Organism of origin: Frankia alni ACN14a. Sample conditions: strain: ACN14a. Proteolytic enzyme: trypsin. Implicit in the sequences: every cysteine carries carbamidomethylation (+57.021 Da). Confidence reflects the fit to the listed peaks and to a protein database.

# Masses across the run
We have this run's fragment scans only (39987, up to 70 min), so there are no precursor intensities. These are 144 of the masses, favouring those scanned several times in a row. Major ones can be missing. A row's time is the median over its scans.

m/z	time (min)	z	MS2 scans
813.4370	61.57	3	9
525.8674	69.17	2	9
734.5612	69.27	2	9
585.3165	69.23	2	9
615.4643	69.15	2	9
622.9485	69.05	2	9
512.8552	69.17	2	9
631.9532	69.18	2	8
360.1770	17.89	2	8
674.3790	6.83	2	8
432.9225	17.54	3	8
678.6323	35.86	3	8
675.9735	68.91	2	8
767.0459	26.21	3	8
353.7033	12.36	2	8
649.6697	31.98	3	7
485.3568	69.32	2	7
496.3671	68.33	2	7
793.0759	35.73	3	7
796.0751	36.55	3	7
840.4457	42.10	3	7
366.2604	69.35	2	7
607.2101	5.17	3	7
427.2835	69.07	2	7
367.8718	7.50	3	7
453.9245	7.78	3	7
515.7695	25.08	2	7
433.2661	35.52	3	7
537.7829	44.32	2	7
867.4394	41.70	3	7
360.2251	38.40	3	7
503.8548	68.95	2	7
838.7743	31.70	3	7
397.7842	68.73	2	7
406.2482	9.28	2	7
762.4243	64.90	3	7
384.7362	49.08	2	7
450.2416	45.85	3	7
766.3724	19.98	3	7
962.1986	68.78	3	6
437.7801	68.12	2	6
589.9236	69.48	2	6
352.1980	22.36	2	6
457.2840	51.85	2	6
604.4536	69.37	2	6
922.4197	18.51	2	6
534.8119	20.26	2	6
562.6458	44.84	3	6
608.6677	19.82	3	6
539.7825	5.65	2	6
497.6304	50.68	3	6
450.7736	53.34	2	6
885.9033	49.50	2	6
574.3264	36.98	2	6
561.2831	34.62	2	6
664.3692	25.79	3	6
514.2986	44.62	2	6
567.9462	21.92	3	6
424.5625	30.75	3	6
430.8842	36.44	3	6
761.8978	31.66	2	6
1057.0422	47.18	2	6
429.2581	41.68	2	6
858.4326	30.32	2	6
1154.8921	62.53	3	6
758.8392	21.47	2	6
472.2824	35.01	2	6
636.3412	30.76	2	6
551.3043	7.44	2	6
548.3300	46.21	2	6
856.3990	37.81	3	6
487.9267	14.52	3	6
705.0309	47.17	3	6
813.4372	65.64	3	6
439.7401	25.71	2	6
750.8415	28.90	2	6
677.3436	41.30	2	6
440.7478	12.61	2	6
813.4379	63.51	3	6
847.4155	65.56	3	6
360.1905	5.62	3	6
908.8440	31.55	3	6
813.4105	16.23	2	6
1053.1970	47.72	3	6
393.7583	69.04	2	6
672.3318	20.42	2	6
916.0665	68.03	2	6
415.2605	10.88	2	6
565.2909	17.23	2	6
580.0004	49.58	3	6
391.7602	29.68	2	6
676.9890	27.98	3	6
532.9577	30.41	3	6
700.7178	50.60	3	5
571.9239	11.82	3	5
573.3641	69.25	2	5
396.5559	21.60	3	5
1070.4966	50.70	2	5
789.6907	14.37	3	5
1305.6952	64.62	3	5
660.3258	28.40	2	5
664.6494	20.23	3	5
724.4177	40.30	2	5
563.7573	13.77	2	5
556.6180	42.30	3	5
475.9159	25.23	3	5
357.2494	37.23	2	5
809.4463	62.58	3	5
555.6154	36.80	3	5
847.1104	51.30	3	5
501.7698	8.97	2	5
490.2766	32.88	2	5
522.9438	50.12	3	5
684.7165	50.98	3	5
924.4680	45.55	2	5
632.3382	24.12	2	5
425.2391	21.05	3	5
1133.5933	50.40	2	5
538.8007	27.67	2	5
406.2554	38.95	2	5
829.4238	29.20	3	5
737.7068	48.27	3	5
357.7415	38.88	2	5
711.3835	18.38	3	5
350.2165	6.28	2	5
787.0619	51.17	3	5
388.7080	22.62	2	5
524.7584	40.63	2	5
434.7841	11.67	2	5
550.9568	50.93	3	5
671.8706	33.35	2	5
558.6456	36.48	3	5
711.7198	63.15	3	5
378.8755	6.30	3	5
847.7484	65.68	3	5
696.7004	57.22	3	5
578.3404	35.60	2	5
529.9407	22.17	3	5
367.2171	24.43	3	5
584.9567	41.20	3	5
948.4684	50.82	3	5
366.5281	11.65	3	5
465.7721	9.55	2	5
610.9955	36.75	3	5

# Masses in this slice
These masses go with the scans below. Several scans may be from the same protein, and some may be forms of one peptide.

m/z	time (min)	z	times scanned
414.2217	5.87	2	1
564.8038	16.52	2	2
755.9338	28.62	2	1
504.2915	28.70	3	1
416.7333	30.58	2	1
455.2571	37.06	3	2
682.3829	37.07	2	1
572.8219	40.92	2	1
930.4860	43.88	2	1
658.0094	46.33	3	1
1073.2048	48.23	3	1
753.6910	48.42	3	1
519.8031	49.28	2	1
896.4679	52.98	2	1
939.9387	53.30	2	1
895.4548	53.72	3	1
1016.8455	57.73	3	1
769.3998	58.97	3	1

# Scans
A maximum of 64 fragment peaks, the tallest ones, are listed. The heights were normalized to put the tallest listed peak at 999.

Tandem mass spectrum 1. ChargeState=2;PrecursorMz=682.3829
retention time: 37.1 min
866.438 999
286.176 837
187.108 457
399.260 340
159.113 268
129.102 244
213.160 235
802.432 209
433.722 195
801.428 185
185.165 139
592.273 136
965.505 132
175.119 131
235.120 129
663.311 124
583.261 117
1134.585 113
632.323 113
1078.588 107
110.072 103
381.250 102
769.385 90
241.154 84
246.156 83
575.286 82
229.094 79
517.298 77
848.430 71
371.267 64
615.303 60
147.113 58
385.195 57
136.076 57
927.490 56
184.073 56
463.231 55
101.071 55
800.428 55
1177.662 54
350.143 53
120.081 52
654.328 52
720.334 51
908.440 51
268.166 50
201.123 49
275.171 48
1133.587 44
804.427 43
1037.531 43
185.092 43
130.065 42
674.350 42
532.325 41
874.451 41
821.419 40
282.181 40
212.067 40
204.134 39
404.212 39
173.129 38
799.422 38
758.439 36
Best hit: SVVLVPHDLEAGK (confidence 0.99)
Interpreted peaks: 110.072 [imm H]; 129.102 [y1-H2O]; 147.113 [y1]; 159.113 [a2]; 185.165 [int VL-CO]; 187.108 [b2]; 204.134 [y2]; 213.160 [int VL]; 235.120 [int PH]; 268.166 [b3-H2O]; 275.171 [y3]; 286.176 [b3]; 350.143 [int PHD]; 371.267 [a4]; 381.250 [b4-H2O]; 385.195 [y7^2]; 399.260 [b4]; 404.212 [y4]; 433.722 [y8^2]; 463.231 [int PHDL]; 517.298 [y5]; 592.273 [int PHDLE]; 615.303 [y6-NH3]; 632.323 [y6]; 663.311 [int PHDLEA]; 769.385 [y7]; 848.430 [y8-H2O]; 866.438 [y8]; 965.505 [y9]; 1078.588 [y10]; 1177.662 [y11]

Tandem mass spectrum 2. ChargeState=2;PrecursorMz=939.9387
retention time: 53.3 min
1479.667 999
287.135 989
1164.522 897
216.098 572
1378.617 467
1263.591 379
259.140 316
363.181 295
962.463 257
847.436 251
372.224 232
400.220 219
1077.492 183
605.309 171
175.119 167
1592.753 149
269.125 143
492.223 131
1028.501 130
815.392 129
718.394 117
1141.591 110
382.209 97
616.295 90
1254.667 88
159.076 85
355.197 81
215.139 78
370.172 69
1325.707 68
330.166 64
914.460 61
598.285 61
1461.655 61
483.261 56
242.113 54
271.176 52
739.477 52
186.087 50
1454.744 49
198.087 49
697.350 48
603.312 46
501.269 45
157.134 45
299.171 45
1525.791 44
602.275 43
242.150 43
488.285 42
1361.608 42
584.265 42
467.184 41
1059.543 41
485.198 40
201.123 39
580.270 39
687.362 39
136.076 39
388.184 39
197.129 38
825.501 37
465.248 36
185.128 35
Best hit: TGGAITDVSDDEILEGMR (confidence 0.99)
Interpreted peaks: 157.134 [int AI-CO]; 159.076 [b2]; 175.119 [y1]; 185.128 [int AI]; 186.087 [int GGA]; 197.129 [int IT-H2O]; 198.087 [b3-H2O]; 215.139 [int IT]; 216.098 [b3]; 242.150 [int GAI]; 259.140 [a4]; 269.125 [b4-H2O]; 287.135 [b4]; 299.171 [int GGAI]; 330.166 [int ITD]; 363.181 [y3]; 372.224 [a5]; 382.209 [b5-H2O]; 400.220 [b5]; 483.261 [b6-H2O]; 492.223 [y4]; 501.269 [b6]; 598.285 [b7-H2O]; 605.309 [y5]; 616.295 [b7]; 697.350 [b8-H2O]; 718.394 [y6]; 847.436 [y7]; 962.463 [y8]; 1077.492 [y9]; 1164.522 [y10]; 1263.591 [y11]; 1378.617 [y12]; 1461.655 [y13-H2O]; 1479.667 [y13]; 1592.753 [y14]

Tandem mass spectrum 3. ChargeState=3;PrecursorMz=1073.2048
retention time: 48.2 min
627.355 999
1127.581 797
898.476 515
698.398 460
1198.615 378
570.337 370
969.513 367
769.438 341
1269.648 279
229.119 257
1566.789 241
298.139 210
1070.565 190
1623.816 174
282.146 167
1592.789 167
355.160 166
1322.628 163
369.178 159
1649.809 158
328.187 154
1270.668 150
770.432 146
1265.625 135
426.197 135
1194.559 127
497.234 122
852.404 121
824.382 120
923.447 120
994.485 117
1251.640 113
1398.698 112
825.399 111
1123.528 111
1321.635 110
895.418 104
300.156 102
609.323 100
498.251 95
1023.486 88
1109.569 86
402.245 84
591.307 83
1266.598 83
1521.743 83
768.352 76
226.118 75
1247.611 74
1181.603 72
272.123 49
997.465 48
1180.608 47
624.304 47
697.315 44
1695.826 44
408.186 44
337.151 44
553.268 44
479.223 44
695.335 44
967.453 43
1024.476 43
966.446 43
Best hit: unknown
Seems to contain ions of: EVVPTTPTGPAEAAEAAGPAEAAGTAEAAGPAGAVR, 3+, precursor 1072.53. Ions: 229.119 [b2]; 328.187 [b3]; 402.245 [y4]; 570.337 [y6]; 627.355 [y7]; 698.398 [y8]; 898.476 [y10]; 969.513 [y11]; 1070.565 [y12]; 1127.581 [y13]; 1198.615 [y14]; 1269.648 [y15]; 1398.698 [y16]; 1521.743 [b16]; 1566.789 [y18]; 1592.789 [b17]; 1623.816 [y19]; 1649.809 [b18]

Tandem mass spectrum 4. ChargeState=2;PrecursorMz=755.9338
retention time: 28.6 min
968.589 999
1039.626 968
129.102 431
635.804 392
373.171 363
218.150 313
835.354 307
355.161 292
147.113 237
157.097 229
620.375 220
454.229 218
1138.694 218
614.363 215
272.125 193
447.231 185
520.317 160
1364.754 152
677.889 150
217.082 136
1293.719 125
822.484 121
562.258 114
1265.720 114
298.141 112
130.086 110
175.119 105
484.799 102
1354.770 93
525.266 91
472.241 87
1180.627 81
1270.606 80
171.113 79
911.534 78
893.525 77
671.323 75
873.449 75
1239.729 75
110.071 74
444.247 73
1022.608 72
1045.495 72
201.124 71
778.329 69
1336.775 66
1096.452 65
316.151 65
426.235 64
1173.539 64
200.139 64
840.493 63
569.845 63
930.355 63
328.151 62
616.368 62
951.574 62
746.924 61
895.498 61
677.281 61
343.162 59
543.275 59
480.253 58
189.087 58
Best hit: GVDTVAPVRPSTIAK (confidence 0.99)
Interpreted peaks: 129.102 [a2]; 130.086 [y1-NH3]; 147.113 [y1]; 157.097 [b2]; 171.113 [int VA]; 189.087 [int ST]; 200.139 [y2-H2O]; 201.124 [y2-NH3]; 217.082 [int DT]; 218.150 [y2]; 272.125 [b3]; 298.141 [int VDT-H2O]; 316.151 [int VDT]; 355.161 [b4-H2O]; 373.171 [b4]; 444.247 [a5]; 454.229 [b5-H2O]; 472.241 [b5]; 484.799 [y9^2]; 520.317 [y10^2]; 525.266 [b6-H2O]; 543.275 [b6]; 569.845 [y11^2]; 616.368 [y6]; 620.375 [y12^2]; 677.889 [y13^2]; 746.924 [precursor-H2O^2]; 895.498 [b9]; 968.589 [y9]; 1022.608 [y10-NH3]; 1039.626 [y10]; 1138.694 [y11]; 1180.627 [b12]; 1265.720 [a13]; 1293.719 [b13]; 1354.770 [y13]; 1364.754 [b14]

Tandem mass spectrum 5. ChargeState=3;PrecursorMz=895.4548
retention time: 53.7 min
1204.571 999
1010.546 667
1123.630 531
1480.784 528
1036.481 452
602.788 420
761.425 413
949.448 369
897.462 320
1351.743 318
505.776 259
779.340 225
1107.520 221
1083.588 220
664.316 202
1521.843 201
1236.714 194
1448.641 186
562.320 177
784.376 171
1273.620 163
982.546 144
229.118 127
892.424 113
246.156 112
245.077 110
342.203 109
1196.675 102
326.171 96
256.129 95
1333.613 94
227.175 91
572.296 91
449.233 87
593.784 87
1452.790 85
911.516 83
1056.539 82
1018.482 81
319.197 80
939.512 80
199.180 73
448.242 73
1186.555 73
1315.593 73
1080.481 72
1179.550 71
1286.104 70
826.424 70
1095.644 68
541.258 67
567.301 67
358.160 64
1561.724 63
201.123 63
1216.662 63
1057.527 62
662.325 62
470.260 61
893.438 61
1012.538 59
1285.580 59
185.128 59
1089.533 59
Best hit: ALCARPDILLLDEPASGLDSEETAK (confidence 0.99)
Interpreted peaks: 185.128 [b2]; 199.180 [int IL-CO]; 201.123 [y2-NH3]; 227.175 [int IL]; 229.118 [int DI]; 245.077 [int DE]; 256.129 [int PAS]; 319.197 [y3]; 326.171 [b6-H2O^2]; 342.203 [int DIL]; 358.160 [int LDE]; 448.242 [y4]; 449.233 [b8^2]; 505.776 [b9^2]; 541.258 [int PASGLD]; 562.320 [b10^2]; 572.296 [b5]; 593.784 [y12-H2O^2]; 602.788 [y12^2]; 664.316 [y6]; 779.340 [y7]; 784.376 [b7]; 892.424 [y8]; 897.462 [b8]; 949.448 [y9]; 982.546 [a9]; 1010.546 [b9]; 1036.481 [y10]; 1107.520 [y11]; 1123.630 [b10]; 1186.555 [y12-H2O]; 1204.571 [y12]; 1236.714 [b11]; 1315.593 [y13-H2O]; 1333.613 [y13]; 1351.743 [b12]; 1448.641 [y14]; 1452.790 [a13]; 1480.784 [b13]; 1561.724 [y15]

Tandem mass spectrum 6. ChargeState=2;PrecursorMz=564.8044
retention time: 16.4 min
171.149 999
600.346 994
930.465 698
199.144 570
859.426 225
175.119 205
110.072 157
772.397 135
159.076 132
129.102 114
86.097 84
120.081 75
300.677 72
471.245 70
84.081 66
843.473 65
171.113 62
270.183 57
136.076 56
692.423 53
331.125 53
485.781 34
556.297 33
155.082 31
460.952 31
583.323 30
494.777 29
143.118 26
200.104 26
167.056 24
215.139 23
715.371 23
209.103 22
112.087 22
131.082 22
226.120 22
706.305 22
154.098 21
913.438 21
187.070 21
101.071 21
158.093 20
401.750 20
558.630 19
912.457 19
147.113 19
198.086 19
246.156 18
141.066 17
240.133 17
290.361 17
Best hit: VVASGDPQTVR (confidence 0.99)
Interpreted peaks: 101.071 [imm Q]; 112.087 [imm R-NH3]; 131.082 [int AS-CO]; 141.066 [int AS-H2O]; 143.118 [int VA-CO]; 158.093 [y1-NH3]; 159.076 [int AS]; 171.113 [int VA]; 171.149 [a2]; 175.119 [y1]; 199.144 [b2]; 226.120 [int PQ]; 270.183 [b3]; 300.677 [y5^2]; 331.125 [int ASGD]; 583.323 [y5-NH3]; 600.346 [y5]; 715.371 [y6]; 772.397 [y7]; 859.426 [y8]; 912.457 [y9-H2O]; 913.438 [y9-NH3]; 930.465 [y9]

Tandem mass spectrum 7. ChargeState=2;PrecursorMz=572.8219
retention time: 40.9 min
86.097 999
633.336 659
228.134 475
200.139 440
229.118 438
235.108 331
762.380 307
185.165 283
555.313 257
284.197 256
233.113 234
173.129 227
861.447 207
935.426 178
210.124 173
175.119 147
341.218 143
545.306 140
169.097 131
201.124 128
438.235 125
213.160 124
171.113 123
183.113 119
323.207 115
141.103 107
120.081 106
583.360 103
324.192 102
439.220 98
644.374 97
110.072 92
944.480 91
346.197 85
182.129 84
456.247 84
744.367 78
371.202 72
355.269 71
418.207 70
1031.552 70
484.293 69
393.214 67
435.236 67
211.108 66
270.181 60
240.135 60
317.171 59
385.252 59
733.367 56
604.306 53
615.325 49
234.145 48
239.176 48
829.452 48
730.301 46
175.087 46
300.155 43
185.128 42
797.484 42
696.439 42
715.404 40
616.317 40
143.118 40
Best hit: LGLVEPTPYR (confidence 0.99)
Interpreted peaks: 86.097 [imm L/I]; 143.118 [a2]; 171.113 [b2]; 175.119 [y1]; 270.181 [int GLV]; 284.197 [b3]; 317.171 [y5^2]; 418.207 [y3-NH3]; 435.236 [y3]; 615.325 [y5-H2O]; 633.336 [y5]; 744.367 [y6-H2O]; 762.380 [y6]; 861.447 [y7]; 1031.552 [y9]

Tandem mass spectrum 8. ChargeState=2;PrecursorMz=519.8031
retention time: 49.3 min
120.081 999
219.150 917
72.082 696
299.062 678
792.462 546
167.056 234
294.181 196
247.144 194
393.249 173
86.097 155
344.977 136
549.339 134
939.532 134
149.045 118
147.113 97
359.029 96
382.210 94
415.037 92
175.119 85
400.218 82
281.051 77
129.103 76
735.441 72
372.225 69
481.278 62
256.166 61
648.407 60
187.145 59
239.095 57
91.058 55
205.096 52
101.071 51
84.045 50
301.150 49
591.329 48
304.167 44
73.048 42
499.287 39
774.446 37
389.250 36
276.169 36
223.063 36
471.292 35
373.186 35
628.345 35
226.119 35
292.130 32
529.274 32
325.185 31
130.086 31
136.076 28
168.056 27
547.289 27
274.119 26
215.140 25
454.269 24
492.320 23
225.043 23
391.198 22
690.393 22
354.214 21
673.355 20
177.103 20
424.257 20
Best hit: unidentified

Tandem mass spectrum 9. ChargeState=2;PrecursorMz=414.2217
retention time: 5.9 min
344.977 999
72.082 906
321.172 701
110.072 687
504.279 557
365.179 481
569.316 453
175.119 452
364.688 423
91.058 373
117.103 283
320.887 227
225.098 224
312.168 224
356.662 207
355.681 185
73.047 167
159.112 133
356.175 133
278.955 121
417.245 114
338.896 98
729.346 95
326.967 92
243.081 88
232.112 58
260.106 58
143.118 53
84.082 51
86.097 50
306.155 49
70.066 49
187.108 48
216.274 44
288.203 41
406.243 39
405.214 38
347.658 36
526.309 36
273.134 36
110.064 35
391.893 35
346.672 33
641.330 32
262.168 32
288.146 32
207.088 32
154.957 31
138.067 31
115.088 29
Best hit: VSHSIER (confidence 0.95)
Interpreted peaks: 72.082 [imm V]; 86.097 [imm L/I]; 110.072 [imm H]; 159.112 [a2]; 175.119 [y1]; 187.108 [b2]; 207.088 [int SH-H2O]; 225.098 [int SH]; 306.155 [b3-H2O]; 312.168 [y5-H2O^2]; 321.172 [y5^2]; 355.681 [y6-H2O^2]; 356.175 [y6-NH3^2]; 364.688 [y6^2]; 405.214 [precursor-H2O^2]; 417.245 [y3]; 504.279 [y4]; 641.330 [y5]

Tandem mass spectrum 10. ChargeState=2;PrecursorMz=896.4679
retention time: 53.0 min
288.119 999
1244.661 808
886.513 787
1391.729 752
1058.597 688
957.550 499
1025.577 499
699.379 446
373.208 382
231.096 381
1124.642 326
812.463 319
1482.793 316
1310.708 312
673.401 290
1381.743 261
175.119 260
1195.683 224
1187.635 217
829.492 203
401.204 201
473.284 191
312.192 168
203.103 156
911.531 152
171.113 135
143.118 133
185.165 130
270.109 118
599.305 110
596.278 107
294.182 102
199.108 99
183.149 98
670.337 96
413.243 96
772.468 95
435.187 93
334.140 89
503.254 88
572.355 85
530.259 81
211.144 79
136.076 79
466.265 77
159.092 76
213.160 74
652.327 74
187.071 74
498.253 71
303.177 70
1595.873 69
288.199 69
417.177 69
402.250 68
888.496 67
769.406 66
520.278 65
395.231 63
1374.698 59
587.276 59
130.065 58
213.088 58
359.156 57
Best hit: TEGIFGETAGGVTVANLR (confidence 0.99)
Interpreted peaks: 143.118 [int GI-CO]; 171.113 [int GI]; 175.119 [y1]; 187.071 [int EG]; 203.103 [a2]; 213.088 [b2-H2O]; 231.096 [b2]; 270.109 [b3-H2O]; 288.119 [b3]; 334.140 [int FGE]; 359.156 [int GETA]; 373.208 [a4]; 401.204 [b4]; 402.250 [y3]; 435.187 [int FGET]; 473.284 [y4]; 530.259 [b5-H2O]; 572.355 [y5]; 673.401 [y6]; 772.468 [y7]; 812.463 [y8-NH3]; 829.492 [y8]; 886.513 [y9]; 957.550 [y10]; 1058.597 [y11]; 1187.635 [y12]; 1244.661 [y13]; 1374.698 [y14-NH3]; 1391.729 [y14]

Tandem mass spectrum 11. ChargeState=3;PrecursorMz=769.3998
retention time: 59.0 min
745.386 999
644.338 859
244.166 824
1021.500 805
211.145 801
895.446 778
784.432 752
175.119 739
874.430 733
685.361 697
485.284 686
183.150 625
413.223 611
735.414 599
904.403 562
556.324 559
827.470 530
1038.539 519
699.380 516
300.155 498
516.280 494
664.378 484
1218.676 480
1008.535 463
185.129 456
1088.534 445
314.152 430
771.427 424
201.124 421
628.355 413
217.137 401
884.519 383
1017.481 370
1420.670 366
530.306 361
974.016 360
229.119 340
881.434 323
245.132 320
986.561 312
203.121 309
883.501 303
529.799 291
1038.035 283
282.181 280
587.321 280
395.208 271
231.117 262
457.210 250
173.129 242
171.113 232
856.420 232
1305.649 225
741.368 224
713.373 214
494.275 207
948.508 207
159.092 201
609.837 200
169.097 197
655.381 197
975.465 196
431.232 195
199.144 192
Best hit: LPAGYSDAELAPLLCAGIVGYR (confidence 0.99)
Interpreted peaks: 175.119 [y1]; 183.150 [a2]; 211.145 [b2]; 282.181 [b3]; 395.208 [y3]; 494.275 [y4]; 609.837 [y11^2]; 664.378 [y6]; 735.414 [y7]; 895.446 [y8]; 904.403 [b9]; 1008.535 [y9]; 1017.481 [b10]; 1088.534 [b11]; 1218.676 [y11]

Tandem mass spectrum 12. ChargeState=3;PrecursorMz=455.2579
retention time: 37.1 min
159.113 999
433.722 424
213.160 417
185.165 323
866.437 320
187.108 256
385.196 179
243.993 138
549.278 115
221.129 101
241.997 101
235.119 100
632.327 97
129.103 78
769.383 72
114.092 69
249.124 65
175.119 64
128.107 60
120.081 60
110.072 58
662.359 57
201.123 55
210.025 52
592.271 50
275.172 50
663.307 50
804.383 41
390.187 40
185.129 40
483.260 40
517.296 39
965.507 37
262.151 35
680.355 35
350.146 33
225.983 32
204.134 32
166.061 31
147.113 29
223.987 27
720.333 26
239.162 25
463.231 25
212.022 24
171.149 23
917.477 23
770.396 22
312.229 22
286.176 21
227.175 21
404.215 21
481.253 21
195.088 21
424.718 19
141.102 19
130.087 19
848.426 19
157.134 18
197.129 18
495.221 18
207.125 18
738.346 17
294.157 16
The same neutral mass as scan 1, at another charge and at about the same time. Shared peaks include scan 1's y4, y5, y6, y7, y7^2, y8, y8^2 and y9.
Best hit: SVVLVPHDLEAGK (confidence 0.99)
Interpreted peaks: 110.072 [imm H]; 129.103 [y1-H2O]; 130.087 [y1-NH3]; 147.113 [y1]; 159.113 [a2]; 185.165 [int VL-CO]; 187.108 [b2]; 197.129 [int VP]; 204.134 [y2]; 207.125 [int PH-CO]; 213.160 [int VL]; 235.119 [int PH]; 275.172 [y3]; 286.176 [b3]; 312.229 [int VVL]; 350.146 [int PHD]; 385.196 [y7^2]; 404.215 [y4]; 424.718 [y8-H2O^2]; 433.722 [y8^2]; 463.231 [int PHDL]; 483.260 [y9^2]; 495.221 [int HDLE]; 517.296 [y5]; 592.271 [int PHDLE]; 632.327 [y6]; 663.307 [int PHDLEA]; 769.383 [y7]; 848.426 [y8-H2O]; 866.437 [y8]; 965.507 [y9]

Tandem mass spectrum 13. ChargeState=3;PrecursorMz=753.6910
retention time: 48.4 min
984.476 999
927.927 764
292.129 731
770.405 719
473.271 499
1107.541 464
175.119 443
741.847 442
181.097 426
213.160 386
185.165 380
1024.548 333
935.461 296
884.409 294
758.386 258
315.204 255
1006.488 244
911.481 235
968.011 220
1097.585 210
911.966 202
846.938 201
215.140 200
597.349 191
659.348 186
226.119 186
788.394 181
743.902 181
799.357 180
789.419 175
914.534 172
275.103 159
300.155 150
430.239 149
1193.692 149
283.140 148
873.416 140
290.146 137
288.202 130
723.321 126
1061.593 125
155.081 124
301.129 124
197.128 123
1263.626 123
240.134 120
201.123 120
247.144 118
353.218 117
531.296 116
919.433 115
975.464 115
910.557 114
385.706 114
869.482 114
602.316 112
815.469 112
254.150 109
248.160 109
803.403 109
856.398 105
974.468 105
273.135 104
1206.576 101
Best hit: YQISGLDSTAGTFDLRDEDR (confidence 0.90)
Interpreted peaks: 175.119 [y1]; 275.103 [b2-NH3]; 290.146 [y2]; 292.129 [b2]; 741.847 [y13^2]; 799.357 [y14^2]; 803.403 [y6]; 884.409 [y16^2]; 927.927 [y17^2]; 975.464 [y18-H2O^2]; 984.476 [y18^2]
Probably mixed in: DKKLTSAAVFVIDVPAASEPAK, 3+, precursor 753.09. Ions: 315.204 [y3]; 602.316 [y6]; 770.405 [y8]; 914.534 [b9]; 1061.593 [b10]; 1097.585 [y11]

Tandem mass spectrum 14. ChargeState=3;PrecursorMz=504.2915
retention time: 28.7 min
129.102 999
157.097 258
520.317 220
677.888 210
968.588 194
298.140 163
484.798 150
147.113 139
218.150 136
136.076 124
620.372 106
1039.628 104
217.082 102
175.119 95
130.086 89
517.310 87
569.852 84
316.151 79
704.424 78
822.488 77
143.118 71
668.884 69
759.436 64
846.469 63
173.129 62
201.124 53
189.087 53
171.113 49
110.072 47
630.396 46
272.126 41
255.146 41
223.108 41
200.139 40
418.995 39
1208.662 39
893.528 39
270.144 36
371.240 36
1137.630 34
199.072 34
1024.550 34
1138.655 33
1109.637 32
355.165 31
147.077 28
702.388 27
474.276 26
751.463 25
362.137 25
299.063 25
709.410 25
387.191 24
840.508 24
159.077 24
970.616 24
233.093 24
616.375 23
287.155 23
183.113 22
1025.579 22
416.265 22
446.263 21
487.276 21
Same neutral mass as scan 4, at another charge and at about the same time. Shared peaks include scan 4's y2, y9, y9^2, y10, y10^2, y11^2, y12^2 and y13^2.
Best hit: GVDTVAPVRPSTIAK (confidence 0.99)
Interpreted peaks: 129.102 [a2]; 130.086 [y1-NH3]; 143.118 [int VA-CO]; 147.113 [y1]; 157.097 [b2]; 171.113 [int VA]; 189.087 [int ST]; 199.072 [int DT-H2O]; 200.139 [y2-H2O]; 201.124 [y2-NH3]; 217.082 [int DT]; 218.150 [y2]; 272.126 [b3]; 298.140 [int VDT-H2O]; 316.151 [int VDT]; 355.165 [b4-H2O]; 484.798 [y9^2]; 520.317 [y10^2]; 569.852 [y11^2]; 620.372 [y12^2]; 668.884 [y13-H2O^2]; 677.888 [y13^2]; 968.588 [y9]; 1039.628 [y10]
Probably mixed in: YSEITAAVR, 2+, precursor 505.27. Ions: 175.119 [y1]; 416.265 [y4]; 517.310 [y5]; 630.396 [y6]; 759.436 [y7]; 846.469 [y8]

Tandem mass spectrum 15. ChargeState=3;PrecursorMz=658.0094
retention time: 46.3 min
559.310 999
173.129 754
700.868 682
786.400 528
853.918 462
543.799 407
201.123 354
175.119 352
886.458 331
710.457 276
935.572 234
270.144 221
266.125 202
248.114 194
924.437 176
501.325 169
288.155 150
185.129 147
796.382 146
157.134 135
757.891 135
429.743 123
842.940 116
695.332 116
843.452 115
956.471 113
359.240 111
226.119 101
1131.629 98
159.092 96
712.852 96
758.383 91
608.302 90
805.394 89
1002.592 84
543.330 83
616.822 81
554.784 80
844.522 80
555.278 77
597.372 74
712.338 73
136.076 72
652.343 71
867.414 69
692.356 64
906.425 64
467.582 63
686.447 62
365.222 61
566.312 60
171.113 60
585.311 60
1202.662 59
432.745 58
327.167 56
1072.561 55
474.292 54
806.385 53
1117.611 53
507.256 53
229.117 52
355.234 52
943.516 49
Best hit: SLSIGNPADGPYALDVARR (confidence 0.90)
Interpreted peaks: 136.076 [imm Y]; 157.134 [int AL-CO]; 171.113 [int IG]; 173.129 [a2]; 175.119 [y1]; 185.129 [int AL]; 201.123 [b2]; 229.117 [int LD]; 270.144 [b3-H2O]; 288.155 [b3]; 365.222 [y6^2]; 501.325 [y4]; 555.278 [b6-NH3]; 559.310 [y10^2]; 616.822 [y11^2]; 652.343 [y12^2]; 692.356 [y13-NH3^2]; 700.868 [y13^2]; 757.891 [y14^2]; 786.400 [y15^2]; 842.940 [y16^2]; 886.458 [y17^2]; 1117.611 [y10]
Probably mixed in: RLEVVLPAGLGATSTSSASR, 3+, precursor 658.03. Ions: 597.372 [b5]; 608.302 [y6]; 695.332 [y7]; 710.457 [b6]; 796.382 [y8]; 867.414 [y9]; 924.437 [y10]; 935.572 [b9]

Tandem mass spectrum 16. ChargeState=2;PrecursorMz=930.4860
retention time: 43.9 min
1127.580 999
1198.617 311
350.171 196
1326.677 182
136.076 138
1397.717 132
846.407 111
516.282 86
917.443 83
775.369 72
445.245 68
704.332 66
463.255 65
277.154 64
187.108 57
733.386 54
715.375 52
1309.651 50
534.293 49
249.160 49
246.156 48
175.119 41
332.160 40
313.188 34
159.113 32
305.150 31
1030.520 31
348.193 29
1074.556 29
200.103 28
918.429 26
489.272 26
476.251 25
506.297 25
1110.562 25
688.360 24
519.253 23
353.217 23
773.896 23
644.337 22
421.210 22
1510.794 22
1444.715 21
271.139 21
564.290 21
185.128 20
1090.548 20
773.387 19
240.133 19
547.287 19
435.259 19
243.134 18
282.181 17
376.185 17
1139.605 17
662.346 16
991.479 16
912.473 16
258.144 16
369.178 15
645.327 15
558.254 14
Best hit: SVYLAQAPLAAAGQSGEAR (confidence 0.99)
Interpreted peaks: 136.076 [imm Y]; 159.113 [a2]; 175.119 [y1]; 185.128 [int LA]; 187.108 [b2]; 200.103 [int AQ]; 246.156 [y2]; 249.160 [int YL-CO]; 271.139 [int AQA]; 277.154 [int YL]; 282.181 [int APL]; 313.188 [int LAQ]; 332.160 [b3-H2O]; 348.193 [int YLA]; 350.171 [b3]; 353.217 [int APLA]; 435.259 [a4]; 445.245 [b4-H2O]; 463.255 [b4]; 476.251 [int YLAQ]; 506.297 [a5]; 516.282 [b5-H2O]; 519.253 [y5]; 534.293 [b5]; 564.290 [y12^2]; 644.337 [b6-H2O]; 645.327 [b6-NH3]; 662.346 [b6]; 704.332 [y7]; 715.375 [b7-H2O]; 733.386 [b7]; 775.369 [y8]; 846.407 [y9]; 917.443 [y10]; 1030.520 [y11]; 1110.562 [y12-NH3]; 1127.580 [y12]; 1139.605 [b12-NH3]; 1198.617 [y13]; 1309.651 [y14-NH3]; 1326.677 [y14]; 1397.717 [y15]; 1510.794 [y16]

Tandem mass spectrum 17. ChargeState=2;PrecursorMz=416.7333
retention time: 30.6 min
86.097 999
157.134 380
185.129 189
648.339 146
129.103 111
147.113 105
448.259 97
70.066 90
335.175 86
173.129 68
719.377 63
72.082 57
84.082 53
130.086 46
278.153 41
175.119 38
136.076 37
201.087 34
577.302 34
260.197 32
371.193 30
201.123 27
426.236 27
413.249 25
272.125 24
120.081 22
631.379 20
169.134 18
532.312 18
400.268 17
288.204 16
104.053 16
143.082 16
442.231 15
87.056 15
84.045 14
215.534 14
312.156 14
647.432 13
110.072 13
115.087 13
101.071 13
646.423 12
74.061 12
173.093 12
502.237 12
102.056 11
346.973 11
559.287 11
Best hit: LAAELGMK (confidence 0.99)
Interpreted peaks: 84.045 [imm E-H2O]; 84.082 [imm K-NH3]; 86.097 [imm L/I]; 102.056 [imm E]; 104.053 [imm M]; 115.087 [int AA-CO]; 129.103 [y1-H2O]; 130.086 [y1-NH3]; 143.082 [int AA]; 147.113 [y1]; 157.134 [a2]; 173.093 [int AE-CO]; 185.129 [b2]; 201.087 [int AE]; 272.125 [int AAE]; 278.153 [y2]; 335.175 [y3]; 371.193 [int AELG]; 448.259 [y4]; 559.287 [y5-H2O]; 577.302 [y5]; 648.339 [y6]; 719.377 [y7]

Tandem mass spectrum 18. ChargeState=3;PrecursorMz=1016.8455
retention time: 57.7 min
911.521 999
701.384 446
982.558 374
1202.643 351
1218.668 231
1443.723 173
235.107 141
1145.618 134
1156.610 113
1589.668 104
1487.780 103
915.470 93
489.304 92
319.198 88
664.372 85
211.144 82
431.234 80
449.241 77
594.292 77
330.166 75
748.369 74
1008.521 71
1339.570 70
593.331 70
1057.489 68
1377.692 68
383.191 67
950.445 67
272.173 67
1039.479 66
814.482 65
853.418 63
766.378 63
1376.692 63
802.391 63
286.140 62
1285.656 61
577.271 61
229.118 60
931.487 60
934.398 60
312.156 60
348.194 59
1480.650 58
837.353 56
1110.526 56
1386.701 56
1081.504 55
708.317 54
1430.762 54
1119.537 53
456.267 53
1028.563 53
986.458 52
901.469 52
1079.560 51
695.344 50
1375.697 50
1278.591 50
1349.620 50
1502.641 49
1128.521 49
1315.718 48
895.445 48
Best hit: ADYAYRLPAGYSDAELAPLLCAGIVGYR with an M+3 precursor (confidence 0.60)
Interpreted peaks: 664.372 [y6]; 853.418 [b7]; 895.445 [y8]; 1008.521 [y9]; 1218.668 [y11]

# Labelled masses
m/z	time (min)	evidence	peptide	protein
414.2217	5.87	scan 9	VSHSIER	Branched-chain amino acid ABC transporter, ATP-binding protein (Q0RQN3)
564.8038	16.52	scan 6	VVASGDPQTVR	Branched-chain amino acid ABC transporter, ATP-binding protein (Q0RQN3)
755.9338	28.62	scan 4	GVDTVAPVRPSTIAK	thrC-like
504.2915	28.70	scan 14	GVDTVAPVRPSTIAK	thrC-like
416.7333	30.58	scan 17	LAAELGMK	thrC-like
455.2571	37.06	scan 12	SVVLVPHDLEAGK	thrC-like
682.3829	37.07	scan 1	SVVLVPHDLEAGK	thrC-like
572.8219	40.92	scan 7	LGLVEPTPYR	thrC-like
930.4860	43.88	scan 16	SVYLAQAPLAAAGQSGEAR	Branched-chain amino acid ABC transporter, ATP-binding protein (Q0RQN3)
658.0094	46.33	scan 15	SLSIGNPADGPYALDVARR	thrC-like
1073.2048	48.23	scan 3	unassigned	-
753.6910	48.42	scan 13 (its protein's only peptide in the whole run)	YQISGLDSTAGTFDLRDEDR	Uncharacterized protein (Q0RT65) (rests on one peptide)
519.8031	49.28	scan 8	unassigned	-
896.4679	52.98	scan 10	TEGIFGETAGGVTVANLR	thrC-like
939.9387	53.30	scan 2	TGGAITDVSDDEILEGMR	thrC-like
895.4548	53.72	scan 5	ALCARPDILLLDEPASGLDSEETAK	Branched-chain amino acid ABC transporter, ATP-binding protein (Q0RQN3)
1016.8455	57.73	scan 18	ADYAYRLPAGYSDAELAPLLCAGIVGYR with an M+3 precursor (uncertain)	Probable alcohol dehydrogenase AdhA (Q0RT22), if the peptide is right
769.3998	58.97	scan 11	LPAGYSDAELAPLLCAGIVGYR	Probable alcohol dehydrogenase AdhA (Q0RT22)

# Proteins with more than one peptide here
- Scans 1, 2, 4, 7, 10, 12, 14, 15 and 17: 7 peptides of Threonine synthase (thrC-like, Q0RB65). These scans cover residues 107-114, 172-184, 275-284, 303-354 and 359-376 of its 430 residues.
- Scans 5, 6, 9 and 16: 4 peptides of Branched-chain amino acid ABC transporter, ATP-binding protein (FRAAL1484, Q0RQN3). These scans cover residues 127-133, 183-207, 247-257 and 264-282 of its 282 residues.